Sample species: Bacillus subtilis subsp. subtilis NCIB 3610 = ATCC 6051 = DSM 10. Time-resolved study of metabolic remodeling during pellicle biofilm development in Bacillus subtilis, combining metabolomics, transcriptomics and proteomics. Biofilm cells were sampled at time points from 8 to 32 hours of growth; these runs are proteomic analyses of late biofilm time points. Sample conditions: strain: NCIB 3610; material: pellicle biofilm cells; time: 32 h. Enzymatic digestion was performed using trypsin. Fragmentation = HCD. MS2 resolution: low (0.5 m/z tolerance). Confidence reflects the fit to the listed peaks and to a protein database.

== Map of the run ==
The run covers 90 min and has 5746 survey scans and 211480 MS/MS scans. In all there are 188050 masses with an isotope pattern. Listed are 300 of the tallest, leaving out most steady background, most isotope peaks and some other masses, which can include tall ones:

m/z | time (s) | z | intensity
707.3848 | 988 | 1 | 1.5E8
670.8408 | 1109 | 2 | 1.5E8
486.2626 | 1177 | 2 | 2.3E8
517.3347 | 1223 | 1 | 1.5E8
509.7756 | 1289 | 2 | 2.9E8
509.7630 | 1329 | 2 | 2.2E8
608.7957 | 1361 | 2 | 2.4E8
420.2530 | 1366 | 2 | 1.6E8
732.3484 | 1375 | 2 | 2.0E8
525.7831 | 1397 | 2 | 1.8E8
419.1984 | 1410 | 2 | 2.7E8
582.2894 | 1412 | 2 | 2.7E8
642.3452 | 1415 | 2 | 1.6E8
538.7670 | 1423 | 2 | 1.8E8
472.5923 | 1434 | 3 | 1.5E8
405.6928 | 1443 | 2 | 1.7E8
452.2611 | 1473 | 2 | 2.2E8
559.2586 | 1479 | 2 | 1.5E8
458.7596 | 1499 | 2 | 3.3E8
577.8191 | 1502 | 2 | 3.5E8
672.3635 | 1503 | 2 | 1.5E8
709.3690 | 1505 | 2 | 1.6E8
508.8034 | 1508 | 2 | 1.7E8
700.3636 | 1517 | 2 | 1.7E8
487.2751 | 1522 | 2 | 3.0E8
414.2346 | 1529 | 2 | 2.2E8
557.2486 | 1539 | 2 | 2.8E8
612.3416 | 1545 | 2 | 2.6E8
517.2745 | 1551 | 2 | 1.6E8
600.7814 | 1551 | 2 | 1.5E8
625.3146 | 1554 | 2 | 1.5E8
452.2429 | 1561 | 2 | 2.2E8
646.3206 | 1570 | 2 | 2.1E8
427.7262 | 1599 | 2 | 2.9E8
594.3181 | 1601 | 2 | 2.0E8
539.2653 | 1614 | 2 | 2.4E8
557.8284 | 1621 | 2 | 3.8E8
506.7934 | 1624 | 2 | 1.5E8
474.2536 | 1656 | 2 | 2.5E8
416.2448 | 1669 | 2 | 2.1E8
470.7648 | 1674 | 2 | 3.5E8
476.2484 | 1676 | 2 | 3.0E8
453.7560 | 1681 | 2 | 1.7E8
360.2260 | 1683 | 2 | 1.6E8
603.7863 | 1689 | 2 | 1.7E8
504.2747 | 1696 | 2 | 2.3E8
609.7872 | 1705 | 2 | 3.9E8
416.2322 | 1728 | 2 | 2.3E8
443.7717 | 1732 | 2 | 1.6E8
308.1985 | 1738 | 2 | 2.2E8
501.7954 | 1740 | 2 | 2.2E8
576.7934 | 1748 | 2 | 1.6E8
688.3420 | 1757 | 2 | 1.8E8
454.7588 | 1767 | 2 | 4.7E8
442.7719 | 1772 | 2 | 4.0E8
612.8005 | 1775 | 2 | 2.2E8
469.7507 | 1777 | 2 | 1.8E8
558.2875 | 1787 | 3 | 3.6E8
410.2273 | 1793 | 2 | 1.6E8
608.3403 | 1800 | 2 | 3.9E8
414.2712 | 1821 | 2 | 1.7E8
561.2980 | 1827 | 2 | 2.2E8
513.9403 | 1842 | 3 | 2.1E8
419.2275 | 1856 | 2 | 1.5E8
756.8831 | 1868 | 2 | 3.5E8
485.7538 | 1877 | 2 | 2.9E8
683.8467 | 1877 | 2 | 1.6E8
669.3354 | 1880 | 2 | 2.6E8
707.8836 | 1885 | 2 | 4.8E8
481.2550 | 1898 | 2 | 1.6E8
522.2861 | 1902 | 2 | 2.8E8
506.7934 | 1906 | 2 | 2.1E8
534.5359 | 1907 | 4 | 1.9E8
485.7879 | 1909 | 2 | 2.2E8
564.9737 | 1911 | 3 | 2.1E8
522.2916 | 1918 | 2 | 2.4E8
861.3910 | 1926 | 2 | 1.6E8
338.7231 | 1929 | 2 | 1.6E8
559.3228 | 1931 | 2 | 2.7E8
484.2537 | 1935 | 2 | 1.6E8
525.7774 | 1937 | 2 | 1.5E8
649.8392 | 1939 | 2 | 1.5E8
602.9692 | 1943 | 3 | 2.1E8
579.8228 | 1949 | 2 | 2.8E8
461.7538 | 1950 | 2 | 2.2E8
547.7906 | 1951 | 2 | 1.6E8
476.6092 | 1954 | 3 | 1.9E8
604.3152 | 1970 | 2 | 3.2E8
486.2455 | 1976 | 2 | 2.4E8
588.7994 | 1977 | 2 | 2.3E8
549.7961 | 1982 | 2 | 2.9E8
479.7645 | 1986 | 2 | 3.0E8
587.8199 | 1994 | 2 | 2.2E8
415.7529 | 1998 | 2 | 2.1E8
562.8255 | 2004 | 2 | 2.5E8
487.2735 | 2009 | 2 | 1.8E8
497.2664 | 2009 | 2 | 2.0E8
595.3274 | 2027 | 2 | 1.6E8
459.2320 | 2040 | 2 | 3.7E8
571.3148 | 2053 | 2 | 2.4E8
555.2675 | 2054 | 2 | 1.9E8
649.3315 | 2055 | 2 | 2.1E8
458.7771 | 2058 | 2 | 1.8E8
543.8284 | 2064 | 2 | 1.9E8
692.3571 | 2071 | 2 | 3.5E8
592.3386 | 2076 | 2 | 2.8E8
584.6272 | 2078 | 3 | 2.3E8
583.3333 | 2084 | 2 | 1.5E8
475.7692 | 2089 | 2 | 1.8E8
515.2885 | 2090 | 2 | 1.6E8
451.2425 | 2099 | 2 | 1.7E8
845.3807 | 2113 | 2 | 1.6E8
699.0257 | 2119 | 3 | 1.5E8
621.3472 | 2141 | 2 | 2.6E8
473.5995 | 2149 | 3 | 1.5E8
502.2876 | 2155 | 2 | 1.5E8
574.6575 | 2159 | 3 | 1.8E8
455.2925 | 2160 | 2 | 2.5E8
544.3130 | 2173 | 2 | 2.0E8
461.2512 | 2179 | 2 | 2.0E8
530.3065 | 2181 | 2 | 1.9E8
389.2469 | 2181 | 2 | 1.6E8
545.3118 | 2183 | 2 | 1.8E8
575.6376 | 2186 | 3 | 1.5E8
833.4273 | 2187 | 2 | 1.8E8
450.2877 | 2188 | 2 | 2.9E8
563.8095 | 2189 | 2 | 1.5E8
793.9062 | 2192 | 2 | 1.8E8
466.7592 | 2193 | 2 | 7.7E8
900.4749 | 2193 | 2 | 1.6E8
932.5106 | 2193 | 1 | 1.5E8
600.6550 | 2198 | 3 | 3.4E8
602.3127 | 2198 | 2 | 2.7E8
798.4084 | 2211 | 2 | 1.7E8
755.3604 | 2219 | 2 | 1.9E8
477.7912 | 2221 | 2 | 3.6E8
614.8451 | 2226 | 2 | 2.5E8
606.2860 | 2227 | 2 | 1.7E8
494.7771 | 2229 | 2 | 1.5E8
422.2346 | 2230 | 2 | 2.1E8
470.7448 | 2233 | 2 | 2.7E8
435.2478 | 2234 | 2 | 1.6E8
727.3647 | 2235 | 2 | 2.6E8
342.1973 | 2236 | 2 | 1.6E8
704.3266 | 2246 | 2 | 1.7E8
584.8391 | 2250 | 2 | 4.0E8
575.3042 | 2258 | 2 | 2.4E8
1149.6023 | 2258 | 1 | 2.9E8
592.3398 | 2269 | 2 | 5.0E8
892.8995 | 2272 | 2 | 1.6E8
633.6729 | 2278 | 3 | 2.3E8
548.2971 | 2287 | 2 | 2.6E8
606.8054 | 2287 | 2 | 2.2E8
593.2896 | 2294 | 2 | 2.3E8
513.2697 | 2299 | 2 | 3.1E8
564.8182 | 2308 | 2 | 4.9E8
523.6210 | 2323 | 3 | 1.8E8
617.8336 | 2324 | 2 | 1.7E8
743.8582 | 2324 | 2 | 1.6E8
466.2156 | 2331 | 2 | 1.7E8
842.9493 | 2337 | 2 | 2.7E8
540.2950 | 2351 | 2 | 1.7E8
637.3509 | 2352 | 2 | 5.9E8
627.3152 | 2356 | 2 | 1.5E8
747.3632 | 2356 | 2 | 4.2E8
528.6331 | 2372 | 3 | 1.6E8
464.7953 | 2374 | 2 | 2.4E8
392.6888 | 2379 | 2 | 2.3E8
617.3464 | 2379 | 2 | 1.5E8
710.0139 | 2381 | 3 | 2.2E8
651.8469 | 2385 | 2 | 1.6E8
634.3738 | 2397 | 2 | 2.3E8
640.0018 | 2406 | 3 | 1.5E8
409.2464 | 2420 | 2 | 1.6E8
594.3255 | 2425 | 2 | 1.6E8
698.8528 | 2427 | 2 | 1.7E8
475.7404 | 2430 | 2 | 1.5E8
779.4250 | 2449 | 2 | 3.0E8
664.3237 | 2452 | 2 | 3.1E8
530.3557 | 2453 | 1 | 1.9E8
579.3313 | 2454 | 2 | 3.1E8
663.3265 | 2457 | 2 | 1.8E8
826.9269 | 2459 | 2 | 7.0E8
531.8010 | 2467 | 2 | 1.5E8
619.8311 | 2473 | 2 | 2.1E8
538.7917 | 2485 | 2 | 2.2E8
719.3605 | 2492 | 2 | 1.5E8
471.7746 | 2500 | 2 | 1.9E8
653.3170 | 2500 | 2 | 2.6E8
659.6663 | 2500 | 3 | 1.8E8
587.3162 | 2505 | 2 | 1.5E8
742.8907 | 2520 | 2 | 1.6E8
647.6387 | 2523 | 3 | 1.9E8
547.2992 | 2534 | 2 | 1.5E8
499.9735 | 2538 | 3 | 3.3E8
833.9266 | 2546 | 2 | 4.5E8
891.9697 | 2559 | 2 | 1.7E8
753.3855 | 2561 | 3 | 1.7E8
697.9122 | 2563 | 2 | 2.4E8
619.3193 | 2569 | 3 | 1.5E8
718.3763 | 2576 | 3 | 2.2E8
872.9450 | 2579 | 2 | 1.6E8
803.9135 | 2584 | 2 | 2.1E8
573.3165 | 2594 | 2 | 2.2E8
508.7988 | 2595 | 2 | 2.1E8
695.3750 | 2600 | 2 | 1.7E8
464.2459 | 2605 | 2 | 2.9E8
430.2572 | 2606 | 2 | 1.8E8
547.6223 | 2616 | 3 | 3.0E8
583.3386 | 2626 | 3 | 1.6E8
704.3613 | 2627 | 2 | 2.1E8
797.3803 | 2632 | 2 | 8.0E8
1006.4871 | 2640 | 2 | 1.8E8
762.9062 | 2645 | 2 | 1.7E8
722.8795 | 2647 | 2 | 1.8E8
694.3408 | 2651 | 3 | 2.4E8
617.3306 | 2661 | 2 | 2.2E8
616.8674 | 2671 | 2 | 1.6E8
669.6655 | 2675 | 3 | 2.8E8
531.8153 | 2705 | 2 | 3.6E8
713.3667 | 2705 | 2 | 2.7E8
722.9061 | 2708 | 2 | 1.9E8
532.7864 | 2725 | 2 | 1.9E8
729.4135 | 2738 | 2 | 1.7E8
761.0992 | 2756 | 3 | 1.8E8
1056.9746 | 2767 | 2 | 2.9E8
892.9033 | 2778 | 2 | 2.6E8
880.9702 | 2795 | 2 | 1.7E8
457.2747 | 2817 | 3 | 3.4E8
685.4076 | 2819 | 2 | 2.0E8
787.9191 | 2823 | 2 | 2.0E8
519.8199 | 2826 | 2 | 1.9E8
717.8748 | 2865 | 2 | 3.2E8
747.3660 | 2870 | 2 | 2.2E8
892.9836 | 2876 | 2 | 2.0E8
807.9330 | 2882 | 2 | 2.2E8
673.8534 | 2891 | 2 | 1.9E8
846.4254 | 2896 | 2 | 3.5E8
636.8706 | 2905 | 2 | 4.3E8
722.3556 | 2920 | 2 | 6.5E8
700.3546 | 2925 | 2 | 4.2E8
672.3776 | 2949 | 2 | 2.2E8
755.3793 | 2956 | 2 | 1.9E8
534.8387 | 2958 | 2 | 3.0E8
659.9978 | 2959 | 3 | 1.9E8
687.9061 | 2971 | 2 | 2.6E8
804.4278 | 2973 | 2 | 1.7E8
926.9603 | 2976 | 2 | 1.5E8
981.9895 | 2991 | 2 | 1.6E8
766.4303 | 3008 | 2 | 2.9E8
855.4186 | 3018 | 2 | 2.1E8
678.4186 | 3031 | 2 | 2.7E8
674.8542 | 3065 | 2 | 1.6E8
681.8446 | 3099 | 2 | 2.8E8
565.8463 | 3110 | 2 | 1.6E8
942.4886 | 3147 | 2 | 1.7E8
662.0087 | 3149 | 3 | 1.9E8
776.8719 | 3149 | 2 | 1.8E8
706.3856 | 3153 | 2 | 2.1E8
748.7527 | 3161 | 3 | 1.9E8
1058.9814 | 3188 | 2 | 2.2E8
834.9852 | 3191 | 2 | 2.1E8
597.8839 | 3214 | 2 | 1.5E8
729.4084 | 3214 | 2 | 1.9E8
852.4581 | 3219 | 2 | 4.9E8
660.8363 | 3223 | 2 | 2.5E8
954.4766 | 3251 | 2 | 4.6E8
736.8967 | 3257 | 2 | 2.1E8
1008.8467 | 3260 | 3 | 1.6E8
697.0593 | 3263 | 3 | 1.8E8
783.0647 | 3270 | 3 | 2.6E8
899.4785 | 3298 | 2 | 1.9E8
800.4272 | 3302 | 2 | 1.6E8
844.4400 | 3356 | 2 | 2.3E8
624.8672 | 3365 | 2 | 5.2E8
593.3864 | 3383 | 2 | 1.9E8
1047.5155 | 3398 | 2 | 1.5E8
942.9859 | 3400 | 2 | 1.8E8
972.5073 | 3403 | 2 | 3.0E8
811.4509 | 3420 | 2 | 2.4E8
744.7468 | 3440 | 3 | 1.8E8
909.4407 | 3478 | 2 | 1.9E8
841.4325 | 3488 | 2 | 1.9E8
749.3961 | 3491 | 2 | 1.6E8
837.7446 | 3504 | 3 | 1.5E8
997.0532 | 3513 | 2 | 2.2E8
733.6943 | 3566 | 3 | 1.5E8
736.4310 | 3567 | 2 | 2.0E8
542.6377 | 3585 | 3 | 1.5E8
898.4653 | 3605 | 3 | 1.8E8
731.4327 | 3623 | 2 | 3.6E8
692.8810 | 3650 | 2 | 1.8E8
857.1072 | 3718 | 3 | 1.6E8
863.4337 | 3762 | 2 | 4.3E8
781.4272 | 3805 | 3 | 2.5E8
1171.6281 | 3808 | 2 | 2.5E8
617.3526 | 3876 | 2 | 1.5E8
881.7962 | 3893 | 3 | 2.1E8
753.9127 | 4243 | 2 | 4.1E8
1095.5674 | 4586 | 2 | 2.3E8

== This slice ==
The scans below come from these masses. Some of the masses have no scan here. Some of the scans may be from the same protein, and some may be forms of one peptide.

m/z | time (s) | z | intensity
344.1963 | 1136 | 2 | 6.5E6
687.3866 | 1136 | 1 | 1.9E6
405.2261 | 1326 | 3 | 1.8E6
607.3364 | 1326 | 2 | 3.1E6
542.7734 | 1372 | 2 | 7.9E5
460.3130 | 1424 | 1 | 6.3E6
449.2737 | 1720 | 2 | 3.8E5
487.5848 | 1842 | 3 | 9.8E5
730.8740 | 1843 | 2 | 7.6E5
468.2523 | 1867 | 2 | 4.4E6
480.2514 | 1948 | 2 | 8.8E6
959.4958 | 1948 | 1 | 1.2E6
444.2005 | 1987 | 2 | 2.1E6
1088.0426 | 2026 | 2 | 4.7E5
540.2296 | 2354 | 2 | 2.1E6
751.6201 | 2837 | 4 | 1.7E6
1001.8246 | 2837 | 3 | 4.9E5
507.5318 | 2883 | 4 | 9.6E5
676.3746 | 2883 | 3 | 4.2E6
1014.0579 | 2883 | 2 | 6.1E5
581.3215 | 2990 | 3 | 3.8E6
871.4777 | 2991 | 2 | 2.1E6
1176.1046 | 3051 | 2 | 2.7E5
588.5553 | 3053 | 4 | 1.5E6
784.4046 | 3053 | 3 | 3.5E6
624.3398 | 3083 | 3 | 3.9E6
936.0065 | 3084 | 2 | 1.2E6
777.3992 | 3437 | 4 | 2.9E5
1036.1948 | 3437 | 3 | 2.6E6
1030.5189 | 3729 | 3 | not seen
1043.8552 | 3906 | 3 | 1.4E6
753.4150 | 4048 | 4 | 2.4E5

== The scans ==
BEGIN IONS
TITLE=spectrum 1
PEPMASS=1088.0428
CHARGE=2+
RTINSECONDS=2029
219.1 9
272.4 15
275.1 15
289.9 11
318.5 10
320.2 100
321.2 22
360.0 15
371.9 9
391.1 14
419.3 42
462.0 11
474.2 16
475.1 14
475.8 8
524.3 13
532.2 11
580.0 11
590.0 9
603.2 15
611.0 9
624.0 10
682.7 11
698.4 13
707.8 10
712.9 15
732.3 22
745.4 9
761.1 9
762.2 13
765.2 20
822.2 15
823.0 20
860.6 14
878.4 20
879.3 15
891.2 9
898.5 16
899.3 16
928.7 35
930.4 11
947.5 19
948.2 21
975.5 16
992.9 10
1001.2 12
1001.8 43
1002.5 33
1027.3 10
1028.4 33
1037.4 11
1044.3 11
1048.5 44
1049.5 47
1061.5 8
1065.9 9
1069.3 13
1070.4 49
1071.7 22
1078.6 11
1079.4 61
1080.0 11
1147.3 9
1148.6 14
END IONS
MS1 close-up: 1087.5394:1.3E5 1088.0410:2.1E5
Candidate: TAFVLNDHEVTSKEEALDR picked at isotope +1, 60%; TAFVLN(deam)DHEVTSKEEALDR, 35%
The 1 Da shift has two readings: isotope or deamidation.
From: Adenine deaminase (adeC, P39761)
Fragment annotation (top candidate):
  474.2 y4
  603.2 y5
  732.3 y6
  860.6 y7
  947.5 y8
  1048.5 y9
  878.4 y15 2+
  1001.8 y17 2+
  320.2 b3
  419.3 b4
  532.2 b5
  898.5 b8
  930.4 y8-NH3
  1078.6 parent-H2O 2+
  1079.4 parent-NH3 2+

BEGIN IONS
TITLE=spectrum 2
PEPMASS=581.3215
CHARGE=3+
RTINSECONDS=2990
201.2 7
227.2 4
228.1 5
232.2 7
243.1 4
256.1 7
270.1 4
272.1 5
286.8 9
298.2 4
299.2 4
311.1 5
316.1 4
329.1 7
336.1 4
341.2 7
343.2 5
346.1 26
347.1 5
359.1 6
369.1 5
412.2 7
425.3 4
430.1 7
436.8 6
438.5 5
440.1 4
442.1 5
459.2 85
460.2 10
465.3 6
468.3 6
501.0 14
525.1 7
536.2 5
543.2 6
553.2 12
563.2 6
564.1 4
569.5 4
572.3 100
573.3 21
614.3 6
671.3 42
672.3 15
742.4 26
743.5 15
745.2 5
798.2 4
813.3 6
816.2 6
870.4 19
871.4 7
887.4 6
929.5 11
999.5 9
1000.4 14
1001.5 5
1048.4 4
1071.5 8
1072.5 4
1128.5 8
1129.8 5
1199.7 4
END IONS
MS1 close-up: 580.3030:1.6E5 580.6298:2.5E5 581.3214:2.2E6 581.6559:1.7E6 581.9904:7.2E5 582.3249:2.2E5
Candidate: AIASSLAEEGAAVIINGR, 99%
From: Uncharacterized oxidoreductase YvaG (yvaG, O32229)
Fragment annotation:
  232.2 y2
  346.1 y3
  459.2 y4
  572.3 y5
  286.8 y5 2+
  671.3 y6
  336.1 y6 2+
  742.4 y7
  813.3 y8
  870.4 y9
  999.5 y10
  1128.5 y11
  1199.7 y12
  256.1 b3
  343.2 b4
  430.1 b5
  543.2 b6
  614.3 b7
  436.8 b9 2+
  929.5 b10
  465.3 b10 2+
  1000.4 b11
  501.0 b11 2+
  1071.5 b12
  536.2 b12 2+
  329.1 y3-NH3
  442.1 y4-NH3
  412.2 b5-H2O
  228.1 a3
  460.2 y4 isotope
  573.3 y5 isotope
  672.3 y6 isotope
  743.5 y7 isotope
  871.4 y9 isotope
  1001.5 b11 isotope
  1072.5 b12 isotope

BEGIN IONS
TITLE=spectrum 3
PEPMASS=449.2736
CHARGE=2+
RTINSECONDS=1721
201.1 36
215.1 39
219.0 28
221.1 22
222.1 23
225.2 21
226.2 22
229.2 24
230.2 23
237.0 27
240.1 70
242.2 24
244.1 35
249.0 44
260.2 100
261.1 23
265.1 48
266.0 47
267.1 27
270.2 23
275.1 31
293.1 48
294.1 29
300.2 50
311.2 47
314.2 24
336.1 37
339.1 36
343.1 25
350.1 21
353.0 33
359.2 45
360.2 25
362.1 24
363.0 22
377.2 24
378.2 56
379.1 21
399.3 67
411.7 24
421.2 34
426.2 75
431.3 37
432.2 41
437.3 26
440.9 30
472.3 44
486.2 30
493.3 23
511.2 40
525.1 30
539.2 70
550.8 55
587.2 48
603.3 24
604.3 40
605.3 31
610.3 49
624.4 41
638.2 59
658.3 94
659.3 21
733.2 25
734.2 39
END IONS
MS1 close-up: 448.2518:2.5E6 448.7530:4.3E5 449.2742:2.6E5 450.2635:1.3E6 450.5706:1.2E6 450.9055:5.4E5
Candidate: (pyro)-QKADIVIK, 99%
From: Adenine deaminase (adeC, P39761)
Fragment annotation:
  260.2 y2
  359.2 y3
  472.3 y4
  587.2 y5
  658.3 y6
  240.1 b2
  311.2 b3
  426.2 b4
  539.2 b5
  638.2 b6
  242.2 y2-H2O
  222.1 b2-H2O
  293.1 b3-H2O
  659.3 y6 isotope

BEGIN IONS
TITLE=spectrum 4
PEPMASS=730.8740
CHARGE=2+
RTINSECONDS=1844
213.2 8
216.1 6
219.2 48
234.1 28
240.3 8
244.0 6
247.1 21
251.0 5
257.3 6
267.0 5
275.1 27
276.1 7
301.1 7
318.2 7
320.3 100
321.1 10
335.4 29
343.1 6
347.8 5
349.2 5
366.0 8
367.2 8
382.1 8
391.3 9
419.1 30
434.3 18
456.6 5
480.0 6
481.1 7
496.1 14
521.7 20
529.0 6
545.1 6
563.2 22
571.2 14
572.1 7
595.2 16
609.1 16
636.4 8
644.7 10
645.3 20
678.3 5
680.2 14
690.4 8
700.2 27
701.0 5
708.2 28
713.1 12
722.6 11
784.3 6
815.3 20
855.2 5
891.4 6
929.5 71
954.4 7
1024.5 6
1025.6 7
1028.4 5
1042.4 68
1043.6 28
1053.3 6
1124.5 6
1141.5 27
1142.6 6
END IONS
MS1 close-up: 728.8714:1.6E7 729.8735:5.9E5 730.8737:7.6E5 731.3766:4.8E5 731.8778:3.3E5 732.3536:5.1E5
Candidate: TAFVLNDHEVTSK, 99%
From: Adenine deaminase (adeC, P39761)
Fragment annotation:
  234.1 y2
  335.4 y3
  434.3 y4
  563.2 y5
  700.2 y6
  815.3 y7
  929.5 y8
  1042.4 y9
  521.7 y9 2+
  1141.5 y10
  571.2 y10 2+
  644.7 y11 2+
  320.3 b3
  419.1 b4
  216.1 y2-H2O
  318.2 y3-NH3
  1024.5 y9-H2O
  1025.6 y9-NH3
  1124.5 y10-NH3
  391.3 a4
  701.0 y6 isotope
  1043.6 y9 isotope
  1142.6 y10 isotope

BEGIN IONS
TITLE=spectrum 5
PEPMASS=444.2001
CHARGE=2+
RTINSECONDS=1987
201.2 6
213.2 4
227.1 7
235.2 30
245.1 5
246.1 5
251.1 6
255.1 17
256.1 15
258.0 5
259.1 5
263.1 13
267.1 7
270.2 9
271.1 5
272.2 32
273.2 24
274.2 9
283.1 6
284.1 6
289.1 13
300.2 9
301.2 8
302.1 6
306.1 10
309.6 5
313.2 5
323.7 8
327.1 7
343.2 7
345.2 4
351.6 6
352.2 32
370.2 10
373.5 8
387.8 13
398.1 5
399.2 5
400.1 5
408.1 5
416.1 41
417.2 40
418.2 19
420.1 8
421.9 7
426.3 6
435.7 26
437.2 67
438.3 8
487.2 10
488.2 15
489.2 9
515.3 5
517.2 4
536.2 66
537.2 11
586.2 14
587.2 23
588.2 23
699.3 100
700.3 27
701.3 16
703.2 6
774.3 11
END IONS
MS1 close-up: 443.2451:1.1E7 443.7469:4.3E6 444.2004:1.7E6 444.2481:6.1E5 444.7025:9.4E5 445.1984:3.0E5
Candidate: GMYVMMR, 99%
From: Adenine deaminase (adeC, P39761)
Fragment annotation:
  306.1 y2
  437.2 y3
  536.2 y4
  699.3 y5
  416.1 y6 2+
  352.2 b3
  289.1 y2-NH3
  420.1 y3-NH3
  438.3 y3 isotope
  537.2 y4 isotope
  700.3 y5 isotope

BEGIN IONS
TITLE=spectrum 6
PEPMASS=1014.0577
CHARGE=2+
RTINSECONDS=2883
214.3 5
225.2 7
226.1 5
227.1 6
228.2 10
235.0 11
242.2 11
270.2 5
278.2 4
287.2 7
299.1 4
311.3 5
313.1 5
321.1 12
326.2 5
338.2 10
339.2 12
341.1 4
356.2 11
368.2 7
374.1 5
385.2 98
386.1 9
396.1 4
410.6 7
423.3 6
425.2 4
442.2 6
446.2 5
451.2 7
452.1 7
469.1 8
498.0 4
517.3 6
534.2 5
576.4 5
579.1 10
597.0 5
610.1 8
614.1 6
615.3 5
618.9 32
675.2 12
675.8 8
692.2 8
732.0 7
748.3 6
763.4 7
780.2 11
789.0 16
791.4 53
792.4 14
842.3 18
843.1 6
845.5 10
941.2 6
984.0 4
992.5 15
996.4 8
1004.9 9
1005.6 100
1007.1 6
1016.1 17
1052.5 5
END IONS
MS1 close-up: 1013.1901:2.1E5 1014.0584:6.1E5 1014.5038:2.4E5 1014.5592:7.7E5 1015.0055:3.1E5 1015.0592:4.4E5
Candidate: RIDGHLAGLSTDLINIYR, 99%
From: Adenine deaminase (adeC, P39761)
Fragment annotation:
  338.2 y2
  451.2 y3
  791.4 y6
  270.2 b2
  385.2 b3
  442.2 b4
  579.1 b5
  692.2 b6
  763.4 b7
  618.9 b12 2+
  789.0 b15 2+
  845.5 b16 2+
  321.1 y2-NH3
  368.2 b3-NH3
  425.2 b4-NH3
  242.2 a2
  992.5 a10
  675.2 b6-NH3 or b13 2+
  1004.9 parent-H2O 2+
  386.1 b3 isotope

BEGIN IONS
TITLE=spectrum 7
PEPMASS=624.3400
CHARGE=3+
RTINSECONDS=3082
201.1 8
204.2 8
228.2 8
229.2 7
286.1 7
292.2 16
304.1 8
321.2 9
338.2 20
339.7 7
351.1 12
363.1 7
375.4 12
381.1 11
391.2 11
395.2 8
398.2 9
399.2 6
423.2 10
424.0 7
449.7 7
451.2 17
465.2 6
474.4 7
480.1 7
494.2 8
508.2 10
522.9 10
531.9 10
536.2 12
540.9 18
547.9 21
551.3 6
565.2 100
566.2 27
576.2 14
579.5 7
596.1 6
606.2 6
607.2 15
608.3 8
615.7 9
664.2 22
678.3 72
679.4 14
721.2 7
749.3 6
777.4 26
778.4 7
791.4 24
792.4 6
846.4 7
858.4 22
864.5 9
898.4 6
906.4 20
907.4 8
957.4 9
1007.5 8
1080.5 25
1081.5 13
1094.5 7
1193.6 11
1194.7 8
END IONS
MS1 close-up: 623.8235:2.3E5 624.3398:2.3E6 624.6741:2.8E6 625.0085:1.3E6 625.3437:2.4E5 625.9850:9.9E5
Compared with scan 6, this peptide measures about 156.10 Da lighter. The peaks in common include scan 6's y2, y3 and y6. Moved by the same mass, divided by the ion's charge: scan 6's b4 to 286.1 (b3 here), b5 to 423.2 (b4 here), b6 to 536.2 (b5 here), b7 to 607.2 (b6 here), b12 2+ to 540.9 (b11 2+ here).
Candidate: IDGHLAGLSTDLINIYR, 99%
From: Adenine deaminase (adeC, P39761)
Fragment annotation:
  338.2 y2
  451.2 y3
  565.2 y4
  678.3 y5
  339.7 y5 2+
  791.4 y6
  906.4 y7
  1007.5 y8
  1094.5 y9
  547.9 y9 2+
  286.1 b3
  423.2 b4
  536.2 b5
  607.2 b6
  304.1 b6 2+
  664.2 b7
  777.4 b8
  864.5 b9
  1080.5 b11
  540.9 b11 2+
  1193.6 b12
  321.2 y2-NH3
  846.4 b9-H2O
  474.4 b10-H2O 2+
  531.9 b11-H2O 2+
  201.1 a2
  395.2 a4
  508.2 a5
  566.2 y4 isotope
  679.4 y5 isotope
  778.4 b8 isotope
  792.4 y6 isotope
  907.4 y7 isotope
  1081.5 b11 isotope
  1194.7 b12 isotope

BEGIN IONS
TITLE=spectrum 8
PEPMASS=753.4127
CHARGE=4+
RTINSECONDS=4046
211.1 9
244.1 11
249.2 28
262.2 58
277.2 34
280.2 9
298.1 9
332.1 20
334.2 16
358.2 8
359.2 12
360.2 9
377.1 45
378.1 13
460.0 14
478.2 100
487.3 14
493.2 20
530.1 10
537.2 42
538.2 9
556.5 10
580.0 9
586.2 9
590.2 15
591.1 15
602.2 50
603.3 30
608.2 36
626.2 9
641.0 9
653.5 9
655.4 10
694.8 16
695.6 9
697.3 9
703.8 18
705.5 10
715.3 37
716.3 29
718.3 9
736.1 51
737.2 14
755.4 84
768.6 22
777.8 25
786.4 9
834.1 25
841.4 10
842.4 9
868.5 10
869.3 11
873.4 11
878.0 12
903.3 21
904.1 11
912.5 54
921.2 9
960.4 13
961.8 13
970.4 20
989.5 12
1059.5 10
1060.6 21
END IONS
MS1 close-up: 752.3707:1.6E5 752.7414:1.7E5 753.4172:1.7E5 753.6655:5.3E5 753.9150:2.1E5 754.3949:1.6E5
Candidate: LIRPEEIAHFVTFLSSPLSSAIN(deam)GAALR, 98%
From: Uncharacterized oxidoreductase YvaG (yvaG, O32229)
Fragment annotation:
  359.2 y3
  487.3 y5
  602.2 y6
  715.3 y7
  786.4 y8
  873.4 y9
  960.4 y10
  537.2 y11 2+
  903.3 y18 2+
  1059.5 b9
  653.5 b11 2+
  834.1 b14 2+
  921.2 b16 2+
  697.3 y7-H2O or y20 3+

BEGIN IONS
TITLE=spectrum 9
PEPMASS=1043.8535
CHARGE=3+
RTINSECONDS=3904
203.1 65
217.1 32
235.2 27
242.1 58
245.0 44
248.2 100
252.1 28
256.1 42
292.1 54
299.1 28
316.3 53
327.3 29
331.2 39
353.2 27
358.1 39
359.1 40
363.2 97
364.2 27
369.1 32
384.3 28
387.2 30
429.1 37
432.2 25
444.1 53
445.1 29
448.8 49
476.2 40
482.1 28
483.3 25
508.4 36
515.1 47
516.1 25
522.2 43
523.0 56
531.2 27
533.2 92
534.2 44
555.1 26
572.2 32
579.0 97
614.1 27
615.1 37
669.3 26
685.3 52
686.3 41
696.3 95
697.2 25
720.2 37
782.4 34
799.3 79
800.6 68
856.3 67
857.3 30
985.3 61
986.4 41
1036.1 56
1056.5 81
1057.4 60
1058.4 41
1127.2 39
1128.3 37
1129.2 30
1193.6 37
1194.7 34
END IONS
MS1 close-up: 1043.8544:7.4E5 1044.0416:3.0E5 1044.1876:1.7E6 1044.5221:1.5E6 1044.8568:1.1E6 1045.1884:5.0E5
Candidate: MAIQAGLNPFLAYQLGSLNAAEC(cam)YGLDTK, 99%
From: Adenine deaminase (adeC, P39761)
Fragment annotation:
  248.2 y2
  363.2 y3
  476.2 y4
  533.2 y5
  696.3 y6
  856.3 y7
  985.3 y8
  1056.5 y9
  1127.2 y10
  203.1 b2
  316.3 b3
  444.1 b4
  515.1 b5
  572.2 b6
  685.3 b7
  799.3 b8
  555.1 b6-NH3
  364.2 y3 isotope
  534.2 y5 isotope
  697.2 y6 isotope
  857.3 y7 isotope
  986.4 y8 isotope
  1057.4 y9 isotope

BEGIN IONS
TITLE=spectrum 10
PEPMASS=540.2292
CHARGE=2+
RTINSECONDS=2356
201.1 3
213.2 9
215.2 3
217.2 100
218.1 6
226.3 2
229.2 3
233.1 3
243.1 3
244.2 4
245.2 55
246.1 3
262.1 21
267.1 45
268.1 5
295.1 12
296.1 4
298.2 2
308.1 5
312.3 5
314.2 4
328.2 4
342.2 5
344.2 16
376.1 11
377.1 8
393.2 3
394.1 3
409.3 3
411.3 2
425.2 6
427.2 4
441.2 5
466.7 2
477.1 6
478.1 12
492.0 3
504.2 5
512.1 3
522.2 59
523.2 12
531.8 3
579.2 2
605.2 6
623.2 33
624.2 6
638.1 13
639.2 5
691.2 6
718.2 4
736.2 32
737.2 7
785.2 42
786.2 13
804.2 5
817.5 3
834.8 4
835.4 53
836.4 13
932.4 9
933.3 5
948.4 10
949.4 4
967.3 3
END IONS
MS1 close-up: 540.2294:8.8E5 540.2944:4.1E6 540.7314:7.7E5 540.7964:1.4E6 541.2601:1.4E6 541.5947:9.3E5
Candidate: FFFC(cam)TDDK, 99%
From: Adenine deaminase (adeC, P39761)
Fragment annotation:
  262.1 y2
  377.1 y3
  478.1 y4
  638.1 y5
  785.2 y6
  932.4 y7
  295.1 b2
  933.3 b7
  244.2 y2-H2O
  267.1 a2
  639.2 y5 isotope
  786.2 y6 isotope

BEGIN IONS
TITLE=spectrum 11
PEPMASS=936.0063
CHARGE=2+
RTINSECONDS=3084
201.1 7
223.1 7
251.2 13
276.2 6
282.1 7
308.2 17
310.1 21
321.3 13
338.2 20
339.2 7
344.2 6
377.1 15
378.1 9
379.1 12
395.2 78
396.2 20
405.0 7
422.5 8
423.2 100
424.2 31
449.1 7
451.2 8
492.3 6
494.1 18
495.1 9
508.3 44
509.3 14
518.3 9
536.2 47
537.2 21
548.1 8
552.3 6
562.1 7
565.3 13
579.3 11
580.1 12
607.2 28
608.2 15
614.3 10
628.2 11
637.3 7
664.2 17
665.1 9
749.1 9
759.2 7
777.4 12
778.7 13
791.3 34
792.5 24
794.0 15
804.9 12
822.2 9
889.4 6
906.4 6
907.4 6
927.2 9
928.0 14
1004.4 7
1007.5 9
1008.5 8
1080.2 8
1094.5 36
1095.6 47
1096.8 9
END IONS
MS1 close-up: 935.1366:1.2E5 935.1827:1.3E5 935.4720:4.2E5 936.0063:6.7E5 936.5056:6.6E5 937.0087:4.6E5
Same neutral mass as scan 7, at another charge and at about the same time. Recurring here: scan 7's b8, y2, y3, y4, y6, y7, y8 and y9.
Candidate: IDGHLAGLSTDLINIYR, 99%
From: Adenine deaminase (adeC, P39761)
Fragment annotation:
  338.2 y2
  451.2 y3
  565.3 y4
  791.3 y6
  906.4 y7
  1007.5 y8
  1094.5 y9
  822.2 y15 2+
  423.2 b4
  536.2 b5
  607.2 b6
  664.2 b7
  777.4 b8
  889.4 y7-NH3
  405.0 b4-H2O
  518.3 b5-H2O
  759.2 b8-H2O
  201.1 a2
  395.2 a4
  508.3 a5
  579.3 a6
  548.1 y9 2+ or y4-NH3
  927.2 parent-H2O 2+
  424.2 b4 isotope
  537.2 b5 isotope
  665.1 b7 isotope

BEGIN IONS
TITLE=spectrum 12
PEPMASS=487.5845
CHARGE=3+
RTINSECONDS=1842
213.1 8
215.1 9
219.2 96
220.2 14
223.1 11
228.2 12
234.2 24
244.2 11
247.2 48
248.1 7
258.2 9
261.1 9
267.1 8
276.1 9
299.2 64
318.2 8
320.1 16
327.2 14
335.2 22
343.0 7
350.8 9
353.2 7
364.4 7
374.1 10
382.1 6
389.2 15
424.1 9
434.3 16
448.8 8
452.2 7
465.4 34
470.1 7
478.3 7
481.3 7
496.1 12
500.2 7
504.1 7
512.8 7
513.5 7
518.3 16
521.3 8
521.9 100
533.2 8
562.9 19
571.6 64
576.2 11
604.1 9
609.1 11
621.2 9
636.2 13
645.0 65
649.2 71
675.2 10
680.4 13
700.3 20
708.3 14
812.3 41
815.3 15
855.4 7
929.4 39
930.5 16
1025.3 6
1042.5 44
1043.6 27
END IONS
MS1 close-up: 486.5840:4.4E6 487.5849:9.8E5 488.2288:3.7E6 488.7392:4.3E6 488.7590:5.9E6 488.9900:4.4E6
The same neutral mass as scan 4, at another charge and at about the same time. The peaks in common include that scan's y4, y6, y7, y8, y9, y9 2+, y10 2+ and y11 2+.
Candidate: TAFVLNDHEVTSK, 99%
From: Adenine deaminase (adeC, P39761)
Fragment annotation:
  234.2 y2
  335.2 y3
  434.3 y4
  700.3 y6
  350.8 y6 2+
  815.3 y7
  929.4 y8
  465.4 y8 2+
  1042.5 y9
  521.9 y9 2+
  571.6 y10 2+
  645.0 y11 2+
  680.4 y12 2+
  320.1 b3
  318.2 y3-NH3
  512.8 y9-H2O 2+
  930.5 y8 isotope
  1043.6 y9 isotope

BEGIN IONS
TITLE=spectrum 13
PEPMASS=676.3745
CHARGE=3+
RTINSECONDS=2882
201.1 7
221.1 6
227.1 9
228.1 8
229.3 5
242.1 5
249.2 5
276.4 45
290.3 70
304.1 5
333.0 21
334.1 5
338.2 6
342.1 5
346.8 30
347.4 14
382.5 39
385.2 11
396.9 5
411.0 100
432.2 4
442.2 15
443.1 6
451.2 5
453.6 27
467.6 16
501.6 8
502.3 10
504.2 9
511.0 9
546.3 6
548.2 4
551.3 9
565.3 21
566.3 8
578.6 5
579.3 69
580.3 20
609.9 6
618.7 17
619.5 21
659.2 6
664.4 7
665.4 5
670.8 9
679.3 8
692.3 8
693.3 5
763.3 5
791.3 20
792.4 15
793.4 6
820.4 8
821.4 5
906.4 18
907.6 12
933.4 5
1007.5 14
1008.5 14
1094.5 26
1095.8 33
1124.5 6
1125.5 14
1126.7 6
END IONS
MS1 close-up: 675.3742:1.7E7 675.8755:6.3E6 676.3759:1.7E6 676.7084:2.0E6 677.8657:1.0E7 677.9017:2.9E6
Same neutral mass as scan 6, at another charge and at about the same time. Recurring here: scan 6's b4, b5, b6, b7, b12 2+, y2, y3 and y6.
Candidate: RIDGHLAGLSTDLINIYR, 99%
From: Adenine deaminase (adeC, P39761)
Fragment annotation:
  338.2 y2
  451.2 y3
  565.3 y4
  791.3 y6
  906.4 y7
  1007.5 y8
  504.2 y8 2+
  1094.5 y9
  385.2 b3
  442.2 b4
  579.3 b5
  290.3 b5 2+
  692.3 b6
  346.8 b6 2+
  763.3 b7
  382.5 b7 2+
  820.4 b8
  411.0 b8 2+
  933.4 b9
  467.6 b9 2+
  511.0 b10 2+
  618.7 b12 2+
  609.9 b12-H2O 2+
  242.1 a2
  551.3 a5
  443.1 b4 isotope
  566.3 y4 isotope
  580.3 b5 isotope
  693.3 b6 isotope
  821.4 b8 isotope
  907.6 y7 isotope

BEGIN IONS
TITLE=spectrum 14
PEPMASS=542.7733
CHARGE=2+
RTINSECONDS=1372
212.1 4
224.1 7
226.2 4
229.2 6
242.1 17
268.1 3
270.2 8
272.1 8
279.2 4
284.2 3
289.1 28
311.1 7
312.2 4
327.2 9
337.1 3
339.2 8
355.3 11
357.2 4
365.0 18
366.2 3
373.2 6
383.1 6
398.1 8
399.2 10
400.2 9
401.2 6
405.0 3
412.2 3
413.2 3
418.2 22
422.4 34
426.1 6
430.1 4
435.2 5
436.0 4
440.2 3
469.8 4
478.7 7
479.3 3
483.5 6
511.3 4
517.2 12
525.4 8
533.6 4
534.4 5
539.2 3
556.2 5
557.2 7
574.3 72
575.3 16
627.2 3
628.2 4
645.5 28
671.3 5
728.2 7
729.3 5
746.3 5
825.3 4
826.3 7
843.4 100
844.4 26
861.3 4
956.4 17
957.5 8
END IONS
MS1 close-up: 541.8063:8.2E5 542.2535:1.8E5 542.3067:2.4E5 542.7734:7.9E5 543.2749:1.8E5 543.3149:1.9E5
Candidate: KLSEAEHDR, 75%
From: Polyketide synthase (A0A482CY44), if the peptide is right
Fragment annotation:
  556.2 y4
  627.2 y5
  843.4 y7
  422.4 y7 2+
  956.4 y8
  242.1 b2
  272.1 y2-H2O
  539.2 y4-NH3
  825.3 y7-H2O
  826.3 y7-NH3
  224.1 b2-H2O
  311.1 b3-H2O
  440.2 b4-H2O
  511.3 b5-H2O
  844.4 y7 isotope
  957.5 y8 isotope

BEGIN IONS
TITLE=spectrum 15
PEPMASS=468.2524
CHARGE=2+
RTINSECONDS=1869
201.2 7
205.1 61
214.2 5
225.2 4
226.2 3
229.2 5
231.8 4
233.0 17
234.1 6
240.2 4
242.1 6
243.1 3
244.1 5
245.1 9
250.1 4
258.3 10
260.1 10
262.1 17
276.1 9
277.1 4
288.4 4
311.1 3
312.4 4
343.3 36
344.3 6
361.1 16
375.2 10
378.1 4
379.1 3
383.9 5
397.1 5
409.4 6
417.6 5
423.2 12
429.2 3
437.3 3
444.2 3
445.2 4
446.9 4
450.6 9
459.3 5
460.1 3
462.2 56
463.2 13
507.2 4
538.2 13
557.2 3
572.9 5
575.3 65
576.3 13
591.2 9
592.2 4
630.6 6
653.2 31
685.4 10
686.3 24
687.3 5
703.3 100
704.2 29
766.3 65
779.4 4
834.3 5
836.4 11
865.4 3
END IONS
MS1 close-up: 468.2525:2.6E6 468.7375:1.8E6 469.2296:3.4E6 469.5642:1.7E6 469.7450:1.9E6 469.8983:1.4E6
Candidate: TMQLSISR, 99%
From: Uncharacterized oxidoreductase YvaG (yvaG, O32229)
Fragment annotation:
  262.1 y2
  375.2 y3
  462.2 y4
  575.3 y5
  703.3 y6
  233.0 b2
  361.1 b3
  244.1 y2-H2O
  245.1 y2-NH3
  444.2 y4-H2O
  445.2 y4-NH3
  685.4 y6-H2O
  686.3 y6-NH3
  343.3 y6-H2O 2+
  205.1 a2
  463.2 y4 isotope
  576.3 y5 isotope
  687.3 y6-NH3 isotope
  704.2 y6 isotope

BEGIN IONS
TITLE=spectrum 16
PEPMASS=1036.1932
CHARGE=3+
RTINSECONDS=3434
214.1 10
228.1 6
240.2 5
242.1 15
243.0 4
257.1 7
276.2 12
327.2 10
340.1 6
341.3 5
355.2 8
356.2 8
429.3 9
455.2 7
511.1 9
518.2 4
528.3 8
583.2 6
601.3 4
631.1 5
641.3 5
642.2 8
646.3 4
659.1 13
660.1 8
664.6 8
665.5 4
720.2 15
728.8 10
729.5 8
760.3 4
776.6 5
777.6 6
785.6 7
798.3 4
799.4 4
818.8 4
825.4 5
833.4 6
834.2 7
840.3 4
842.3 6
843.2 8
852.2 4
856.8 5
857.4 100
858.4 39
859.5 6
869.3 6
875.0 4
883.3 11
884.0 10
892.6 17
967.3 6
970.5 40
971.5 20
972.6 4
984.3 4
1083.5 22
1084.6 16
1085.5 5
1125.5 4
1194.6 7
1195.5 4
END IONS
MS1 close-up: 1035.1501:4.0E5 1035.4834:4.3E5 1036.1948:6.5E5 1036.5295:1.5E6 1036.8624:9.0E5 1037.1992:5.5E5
Candidate: QDFHMPIDSEQQINVIQIIPNQLETR, 99%
From: Adenine deaminase (adeC, P39761)
Fragment annotation:
  276.2 y2
  518.2 y4
  646.3 y5
  760.3 y6
  857.4 y7
  429.3 y7 2+
  970.5 y8
  1083.5 y9
  528.3 b4
  659.1 b5
  869.3 b7
  984.3 b8
  664.6 b11 2+
  728.8 b12 2+
  785.6 b13 2+
  842.3 b14 2+
  1125.5 b19 2+
  1194.6 y10-NH3
  511.1 b4-NH3
  641.3 b5-H2O
  642.2 b5-NH3
  852.2 b7-NH3
  967.3 b8-NH3
  883.3 b15-H2O 2+ or b15-NH3 2+
  858.4 y7 isotope
  971.5 y8 isotope
  1084.6 y9 isotope
  1195.5 y10-NH3 isotope

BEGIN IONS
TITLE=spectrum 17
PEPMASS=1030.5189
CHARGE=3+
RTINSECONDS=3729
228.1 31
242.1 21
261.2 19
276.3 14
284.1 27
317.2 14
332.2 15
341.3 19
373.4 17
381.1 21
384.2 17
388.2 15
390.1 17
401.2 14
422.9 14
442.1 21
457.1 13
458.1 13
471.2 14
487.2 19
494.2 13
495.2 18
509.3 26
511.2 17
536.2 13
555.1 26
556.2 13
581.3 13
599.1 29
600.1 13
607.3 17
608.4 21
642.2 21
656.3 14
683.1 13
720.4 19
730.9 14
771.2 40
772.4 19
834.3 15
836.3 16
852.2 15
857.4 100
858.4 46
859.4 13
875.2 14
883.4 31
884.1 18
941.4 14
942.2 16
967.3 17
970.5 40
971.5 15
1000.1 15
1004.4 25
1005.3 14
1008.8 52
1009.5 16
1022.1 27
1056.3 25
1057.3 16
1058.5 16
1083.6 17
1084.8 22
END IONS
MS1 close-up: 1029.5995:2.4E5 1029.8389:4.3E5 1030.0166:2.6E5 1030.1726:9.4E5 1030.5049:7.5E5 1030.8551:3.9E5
Against scan 16, this peptide measures about 17.02 Da lighter. Recurring here: scan 16's y2, y7, y8 and y9. Shifted by that mass, divided by the ion's charge: that scan's b4 to 511.2, b5 to 642.2, b7 to 852.2, b8 to 967.3, b11 2+ to 656.3.
Candidate: (pyro)-QDFHMPIDSEQQINVIQIIPNQLETR, 99%
From: Adenine deaminase (adeC, P39761)
Fragment annotation:
  276.3 y2
  857.4 y7
  970.5 y8
  1083.6 y9
  511.2 b4
  642.2 b5
  852.2 b7
  967.3 b8
  656.3 b11 2+
  720.4 b12 2+
  883.4 b15 2+
  388.2 y3-NH3
  834.3 b7-H2O or b14 2+
  858.4 y7 isotope
  971.5 y8 isotope

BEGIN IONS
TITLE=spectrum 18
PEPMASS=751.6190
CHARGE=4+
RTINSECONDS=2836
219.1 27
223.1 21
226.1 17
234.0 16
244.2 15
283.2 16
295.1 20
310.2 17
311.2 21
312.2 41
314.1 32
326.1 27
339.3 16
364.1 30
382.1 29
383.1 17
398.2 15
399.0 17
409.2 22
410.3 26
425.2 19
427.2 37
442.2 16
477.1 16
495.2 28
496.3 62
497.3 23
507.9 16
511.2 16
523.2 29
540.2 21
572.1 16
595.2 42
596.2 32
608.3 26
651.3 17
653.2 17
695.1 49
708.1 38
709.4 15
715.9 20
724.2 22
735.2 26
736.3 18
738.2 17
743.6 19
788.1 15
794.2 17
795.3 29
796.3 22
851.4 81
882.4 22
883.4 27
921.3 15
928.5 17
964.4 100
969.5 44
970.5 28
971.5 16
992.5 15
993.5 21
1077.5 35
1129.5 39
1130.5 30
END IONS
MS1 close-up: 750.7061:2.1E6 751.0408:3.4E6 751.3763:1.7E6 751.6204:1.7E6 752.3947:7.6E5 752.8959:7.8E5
Candidate: MSYFLNIHGPSEPVETAC(cam)SSSLVAIHR picked at isotope +1, 90%
Fragment annotation:
  312.2 y2
  425.2 y3
  496.3 y4
  595.2 y5
  708.1 y6
  795.3 y7
  398.2 y7 2+
  882.4 y8
  969.5 y9
  1129.5 y10
  651.3 y12 2+
  715.9 y13 2+
  219.1 b2
  382.1 b3
  851.4 b15 2+
  295.1 y2-NH3
  364.1 b3-H2O
  738.2 b6-H2O
  497.3 y4 isotope
  1130.5 y10 isotope

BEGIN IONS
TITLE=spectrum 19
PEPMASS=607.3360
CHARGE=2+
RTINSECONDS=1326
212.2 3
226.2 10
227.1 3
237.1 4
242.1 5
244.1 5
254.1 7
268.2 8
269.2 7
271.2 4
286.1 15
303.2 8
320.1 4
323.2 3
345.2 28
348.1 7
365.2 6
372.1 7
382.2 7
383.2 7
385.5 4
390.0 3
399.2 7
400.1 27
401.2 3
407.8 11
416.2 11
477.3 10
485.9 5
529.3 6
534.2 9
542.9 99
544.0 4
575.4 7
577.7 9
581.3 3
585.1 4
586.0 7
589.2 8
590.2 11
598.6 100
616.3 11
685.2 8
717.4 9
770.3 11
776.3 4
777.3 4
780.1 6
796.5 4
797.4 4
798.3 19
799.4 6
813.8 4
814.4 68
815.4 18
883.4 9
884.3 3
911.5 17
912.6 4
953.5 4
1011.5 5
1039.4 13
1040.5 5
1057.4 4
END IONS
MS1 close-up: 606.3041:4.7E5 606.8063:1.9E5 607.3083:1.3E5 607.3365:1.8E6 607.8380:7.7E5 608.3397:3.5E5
Candidate: ENRPTSIIQR, 99%
From: Uncharacterized oxidoreductase YvaG (yvaG, O32229)
Fragment annotation:
  303.2 y2
  416.2 y3
  529.3 y4
  616.3 y5
  717.4 y6
  814.4 y7
  407.8 y7 2+
  485.9 y8 2+
  542.9 y9 2+
  244.1 b2
  400.1 b3
  685.2 b6
  798.3 b7
  911.5 b8
  1039.4 b9
  286.1 y2-NH3
  796.5 y7-H2O
  953.5 y8-NH3
  226.2 b2-H2O
  382.2 b3-H2O
  581.3 b5-NH3
  372.1 a3
  1011.5 a9
  598.6 parent-H2O 2+
  401.2 b3 isotope
  799.4 b7 isotope
  815.4 y7 isotope
  912.6 b8 isotope
  1040.5 b9 isotope

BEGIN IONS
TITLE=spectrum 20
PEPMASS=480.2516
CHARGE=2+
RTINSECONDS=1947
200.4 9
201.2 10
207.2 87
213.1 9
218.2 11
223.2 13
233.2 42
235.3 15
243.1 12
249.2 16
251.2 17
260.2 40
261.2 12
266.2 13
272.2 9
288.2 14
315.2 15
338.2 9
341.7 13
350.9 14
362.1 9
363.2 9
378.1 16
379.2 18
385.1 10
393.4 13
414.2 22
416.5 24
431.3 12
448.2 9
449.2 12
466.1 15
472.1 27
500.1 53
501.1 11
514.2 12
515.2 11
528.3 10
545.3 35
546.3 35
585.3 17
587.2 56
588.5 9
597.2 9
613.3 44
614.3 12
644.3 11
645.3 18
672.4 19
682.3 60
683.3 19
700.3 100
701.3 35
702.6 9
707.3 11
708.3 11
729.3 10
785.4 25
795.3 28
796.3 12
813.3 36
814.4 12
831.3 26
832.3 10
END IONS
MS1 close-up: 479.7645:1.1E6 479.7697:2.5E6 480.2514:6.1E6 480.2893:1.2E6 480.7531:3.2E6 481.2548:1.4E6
Candidate: SFQHISLQ, 98%
From: Adenine deaminase (adeC, P39761)
Fragment annotation:
  260.2 y2
  597.2 y5
  500.1 b4
  613.3 b5
  700.3 b6
  813.3 b7
  708.3 y6-NH3
  682.3 b6-H2O
  795.3 b7-H2O
  207.2 a2
  363.2 b3 or y6 2+
  501.1 b4 isotope
  614.3 b5 isotope
  683.3 b6-H2O isotope
  701.3 b6 isotope
  814.4 b7 isotope

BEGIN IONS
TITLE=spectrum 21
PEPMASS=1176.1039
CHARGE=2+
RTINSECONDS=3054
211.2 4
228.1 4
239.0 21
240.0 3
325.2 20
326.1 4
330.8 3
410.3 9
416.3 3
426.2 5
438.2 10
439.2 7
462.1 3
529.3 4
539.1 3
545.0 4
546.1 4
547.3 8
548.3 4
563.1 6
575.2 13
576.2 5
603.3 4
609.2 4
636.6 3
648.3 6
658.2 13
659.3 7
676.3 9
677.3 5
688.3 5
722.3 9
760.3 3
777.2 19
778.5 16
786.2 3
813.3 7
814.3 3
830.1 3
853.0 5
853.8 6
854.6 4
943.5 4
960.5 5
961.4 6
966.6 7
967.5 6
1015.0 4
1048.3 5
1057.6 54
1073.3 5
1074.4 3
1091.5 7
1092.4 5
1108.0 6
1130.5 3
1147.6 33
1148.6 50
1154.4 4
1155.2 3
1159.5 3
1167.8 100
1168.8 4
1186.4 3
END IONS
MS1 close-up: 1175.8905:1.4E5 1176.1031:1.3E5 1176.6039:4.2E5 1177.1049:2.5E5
Candidate: HTPLNIHFMLPSSVPAASFER, 99%
From: Adenine deaminase (adeC, P39761)
Fragment annotation:
  609.2 y5
  777.2 y7
  1147.6 y11
  239.0 b2
  676.3 b6
  813.3 b7
  960.5 b8
  1091.5 b9
  760.3 y7-NH3
  1130.5 y11-NH3
  658.2 b6-H2O
  943.5 b8-NH3
  1073.3 b9-H2O
  648.3 a6
  677.3 b6 isotope
  814.3 b7 isotope
  1092.4 b9 isotope

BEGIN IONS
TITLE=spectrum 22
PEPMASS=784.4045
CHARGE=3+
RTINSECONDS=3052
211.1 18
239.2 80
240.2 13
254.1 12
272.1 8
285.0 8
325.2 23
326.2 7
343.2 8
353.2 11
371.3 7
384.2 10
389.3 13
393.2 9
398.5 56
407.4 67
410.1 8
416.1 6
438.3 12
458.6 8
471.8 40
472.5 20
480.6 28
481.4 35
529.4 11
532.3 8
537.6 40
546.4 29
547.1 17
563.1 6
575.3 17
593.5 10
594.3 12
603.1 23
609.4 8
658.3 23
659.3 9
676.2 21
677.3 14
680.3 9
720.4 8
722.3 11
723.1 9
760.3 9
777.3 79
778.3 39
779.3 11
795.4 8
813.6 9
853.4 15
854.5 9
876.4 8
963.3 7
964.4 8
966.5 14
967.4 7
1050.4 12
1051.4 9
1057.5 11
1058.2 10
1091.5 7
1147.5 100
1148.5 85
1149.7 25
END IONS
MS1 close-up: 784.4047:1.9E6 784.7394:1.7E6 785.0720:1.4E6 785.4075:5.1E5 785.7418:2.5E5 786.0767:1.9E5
The same neutral mass as scan 21, at another charge and at about the same time. Recurring here: that scan's b2, b6, b7, b9, y5, y7 and y11.
Candidate: HTPLNIHFMLPSSVPAASFER, 99%
From: Adenine deaminase (adeC, P39761)
Fragment annotation:
  609.4 y5
  680.3 y6
  777.3 y7
  389.3 y7 2+
  876.4 y8
  963.3 y9
  1050.4 y10
  1147.5 y11
  1057.5 y19 2+
  239.2 b2
  563.1 b5
  676.2 b6
  813.6 b7
  407.4 b7 2+
  480.6 b8 2+
  1091.5 b9
  603.1 b10 2+
  760.3 y7-NH3
  658.3 b6-H2O
  795.4 b7-H2O
  211.1 a2
  546.4 b9 2+ or b5-NH3
  659.3 b6-H2O isotope
  778.3 y7 isotope
  1051.4 y10 isotope
  1148.5 y11 isotope

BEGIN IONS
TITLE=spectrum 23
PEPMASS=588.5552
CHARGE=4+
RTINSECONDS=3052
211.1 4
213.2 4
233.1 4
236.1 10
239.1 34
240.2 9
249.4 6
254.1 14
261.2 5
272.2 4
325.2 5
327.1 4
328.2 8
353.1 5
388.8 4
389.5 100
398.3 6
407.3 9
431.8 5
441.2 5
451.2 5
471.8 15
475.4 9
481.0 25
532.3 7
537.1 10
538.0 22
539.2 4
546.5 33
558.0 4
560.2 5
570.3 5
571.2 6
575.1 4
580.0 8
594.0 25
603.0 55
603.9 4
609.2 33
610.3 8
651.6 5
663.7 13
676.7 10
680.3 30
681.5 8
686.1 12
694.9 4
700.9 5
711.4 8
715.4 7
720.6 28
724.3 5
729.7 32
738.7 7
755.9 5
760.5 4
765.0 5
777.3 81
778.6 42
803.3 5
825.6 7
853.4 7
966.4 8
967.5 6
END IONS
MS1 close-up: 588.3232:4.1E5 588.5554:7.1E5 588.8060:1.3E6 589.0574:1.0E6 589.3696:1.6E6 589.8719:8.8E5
Same neutral mass as scan 22, at another charge and at about the same time. Shared peaks include that scan's b2, b7 2+, b8 2+, b10 2+, y5, y6, y7 and y7 2+.
Candidate: HTPLNIHFMLPSSVPAASFER, 99%
From: Adenine deaminase (adeC, P39761)
Fragment annotation:
  451.2 y3
  538.0 y4
  609.2 y5
  680.3 y6
  777.3 y7
  389.5 y7 2+
  239.1 b2
  407.3 b7 2+
  481.0 b8 2+
  546.5 b9 2+
  603.0 b10 2+
  694.9 b12 2+
  594.0 b10-H2O 2+
  686.1 b12-H2O 2+
  211.1 a2
  539.2 y4 isotope
  610.3 y5 isotope
  681.5 y6 isotope

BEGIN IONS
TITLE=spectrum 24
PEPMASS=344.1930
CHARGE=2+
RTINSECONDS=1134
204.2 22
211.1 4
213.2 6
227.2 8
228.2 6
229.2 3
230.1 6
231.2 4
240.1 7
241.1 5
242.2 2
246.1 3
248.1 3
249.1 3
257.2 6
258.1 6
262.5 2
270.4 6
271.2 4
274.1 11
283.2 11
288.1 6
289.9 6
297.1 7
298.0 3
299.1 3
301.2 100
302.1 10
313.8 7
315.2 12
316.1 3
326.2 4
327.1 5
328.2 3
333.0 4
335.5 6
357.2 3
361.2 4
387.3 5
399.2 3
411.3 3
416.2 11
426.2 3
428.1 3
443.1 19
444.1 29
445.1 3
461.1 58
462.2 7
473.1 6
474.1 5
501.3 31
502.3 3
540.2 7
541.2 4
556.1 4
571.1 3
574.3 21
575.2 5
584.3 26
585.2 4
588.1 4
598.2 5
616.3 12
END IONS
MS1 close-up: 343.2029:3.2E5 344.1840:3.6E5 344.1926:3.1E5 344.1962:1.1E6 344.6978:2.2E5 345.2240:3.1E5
Candidate: ADGGLVR, 95%
From: Uncharacterized oxidoreductase YvaG (yvaG, O32229)
Fragment annotation:
  274.1 y2
  387.3 y3
  444.1 y4
  501.3 y5
  616.3 y6
  301.2 b4
  283.2 b4-H2O
  445.1 y4 isotope
  502.3 y5 isotope

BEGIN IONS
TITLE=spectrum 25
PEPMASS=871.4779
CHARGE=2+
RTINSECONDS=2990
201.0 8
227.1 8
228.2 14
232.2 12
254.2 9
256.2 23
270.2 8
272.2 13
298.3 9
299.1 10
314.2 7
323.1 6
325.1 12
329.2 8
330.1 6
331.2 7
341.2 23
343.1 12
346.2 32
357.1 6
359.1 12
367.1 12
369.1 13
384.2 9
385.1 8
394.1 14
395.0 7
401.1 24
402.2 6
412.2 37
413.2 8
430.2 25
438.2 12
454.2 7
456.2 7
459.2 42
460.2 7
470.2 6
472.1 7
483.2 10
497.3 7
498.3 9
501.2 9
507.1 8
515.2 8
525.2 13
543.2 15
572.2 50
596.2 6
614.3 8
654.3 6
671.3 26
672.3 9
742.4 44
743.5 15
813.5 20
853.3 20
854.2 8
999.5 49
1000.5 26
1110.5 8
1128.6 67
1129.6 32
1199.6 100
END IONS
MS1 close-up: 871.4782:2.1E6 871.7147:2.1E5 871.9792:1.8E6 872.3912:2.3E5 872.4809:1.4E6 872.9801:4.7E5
The same neutral mass as scan 2, at another charge and at about the same time. Recurring here: scan 2's y4, y5, y6, y7, y8, y10, y11 and y12.
Candidate: AIASSLAEEGAAVIINGR, 99%
From: Uncharacterized oxidoreductase YvaG (yvaG, O32229)
Fragment annotation:
  232.2 y2
  346.2 y3
  459.2 y4
  572.2 y5
  671.3 y6
  742.4 y7
  813.5 y8
  999.5 y10
  1128.6 y11
  1199.6 y12
  256.2 b3
  343.1 b4
  430.2 b5
  543.2 b6
  614.3 b7
  329.2 y3-NH3
  654.3 y6-NH3
  1110.5 y11-H2O
  325.1 b4-H2O
  412.2 b5-H2O
  525.2 b6-H2O
  596.2 b7-H2O
  228.2 a3
  515.2 a6
  413.2 b5-H2O isotope
  460.2 y4 isotope
  672.3 y6 isotope
  1129.6 y11 isotope

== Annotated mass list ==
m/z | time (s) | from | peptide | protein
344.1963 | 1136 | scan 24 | ADGGLVR | yvaG
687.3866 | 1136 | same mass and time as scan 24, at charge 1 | ADGGLVR | yvaG
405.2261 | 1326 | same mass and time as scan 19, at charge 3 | ENRPTSIIQR | yvaG
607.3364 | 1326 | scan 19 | ENRPTSIIQR | yvaG
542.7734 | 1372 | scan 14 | KLSEAEHDR (uncertain) | Polyketide synthase (A0A482CY44), if the peptide is right
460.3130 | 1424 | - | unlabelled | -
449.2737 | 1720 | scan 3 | (pyro)-QKADIVIK | adeC
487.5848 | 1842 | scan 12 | TAFVLNDHEVTSK | adeC
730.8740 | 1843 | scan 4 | TAFVLNDHEVTSK | adeC
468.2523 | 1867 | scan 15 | TMQLSISR | yvaG
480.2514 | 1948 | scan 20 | SFQHISLQ | adeC
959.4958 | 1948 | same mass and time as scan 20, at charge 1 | SFQHISLQ | adeC
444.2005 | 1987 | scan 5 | GMYVMMR | adeC
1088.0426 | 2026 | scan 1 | TAFVLNDHEVTSKEEALDR picked at isotope +1 (uncertain) | adeC
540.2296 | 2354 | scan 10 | FFFC(cam)TDDK | adeC
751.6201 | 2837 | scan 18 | MSYFLNIHGPSEPVETAC(cam)SSSLVAIHR picked at isotope +1 | -
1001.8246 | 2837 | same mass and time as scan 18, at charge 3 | MSYFLNIHGPSEPVETAC(cam)SSSLVAIHR picked at isotope +1 | -
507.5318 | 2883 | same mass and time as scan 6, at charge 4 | RIDGHLAGLSTDLINIYR | adeC
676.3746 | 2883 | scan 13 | RIDGHLAGLSTDLINIYR | adeC
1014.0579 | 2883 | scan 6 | RIDGHLAGLSTDLINIYR | adeC
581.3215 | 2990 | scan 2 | AIASSLAEEGAAVIINGR | yvaG
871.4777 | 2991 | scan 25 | AIASSLAEEGAAVIINGR | yvaG
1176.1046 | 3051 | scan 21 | HTPLNIHFMLPSSVPAASFER | adeC
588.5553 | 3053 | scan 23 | HTPLNIHFMLPSSVPAASFER | adeC
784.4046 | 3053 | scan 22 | HTPLNIHFMLPSSVPAASFER | adeC
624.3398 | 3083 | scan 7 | IDGHLAGLSTDLINIYR | adeC
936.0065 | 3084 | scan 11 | IDGHLAGLSTDLINIYR | adeC
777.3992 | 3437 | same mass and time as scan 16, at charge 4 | QDFHMPIDSEQQINVIQIIPNQLETR | adeC
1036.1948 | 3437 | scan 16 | QDFHMPIDSEQQINVIQIIPNQLETR | adeC
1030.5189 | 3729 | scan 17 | (pyro)-QDFHMPIDSEQQINVIQIIPNQLETR | adeC
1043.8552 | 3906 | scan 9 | MAIQAGLNPFLAYQLGSLNAAEC(cam)YGLDTK | adeC
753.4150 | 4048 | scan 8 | LIRPEEIAHFVTFLSSPLSSAIN(deam)GAALR | yvaG

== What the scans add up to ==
- Scans 1, 3, 4, 5, 6, 7, 9, 10, 11, 12, 13, 16, 17, 20, 21, 22 and 23: 11 peptides of Adenine deaminase (adeC, P39761). These scans cover residues 17-24, 125-145, 196-232, 236-242, 265-272, 289-317, 383-408 and 570-577 of its 577 residues.
- Scans 2, 8, 15, 19, 24 and 25: 5 peptides of Uncharacterized oxidoreductase YvaG (yvaG, O32229). These scans cover residues 22-39, 159-166 and 217-261 of its 264 residues.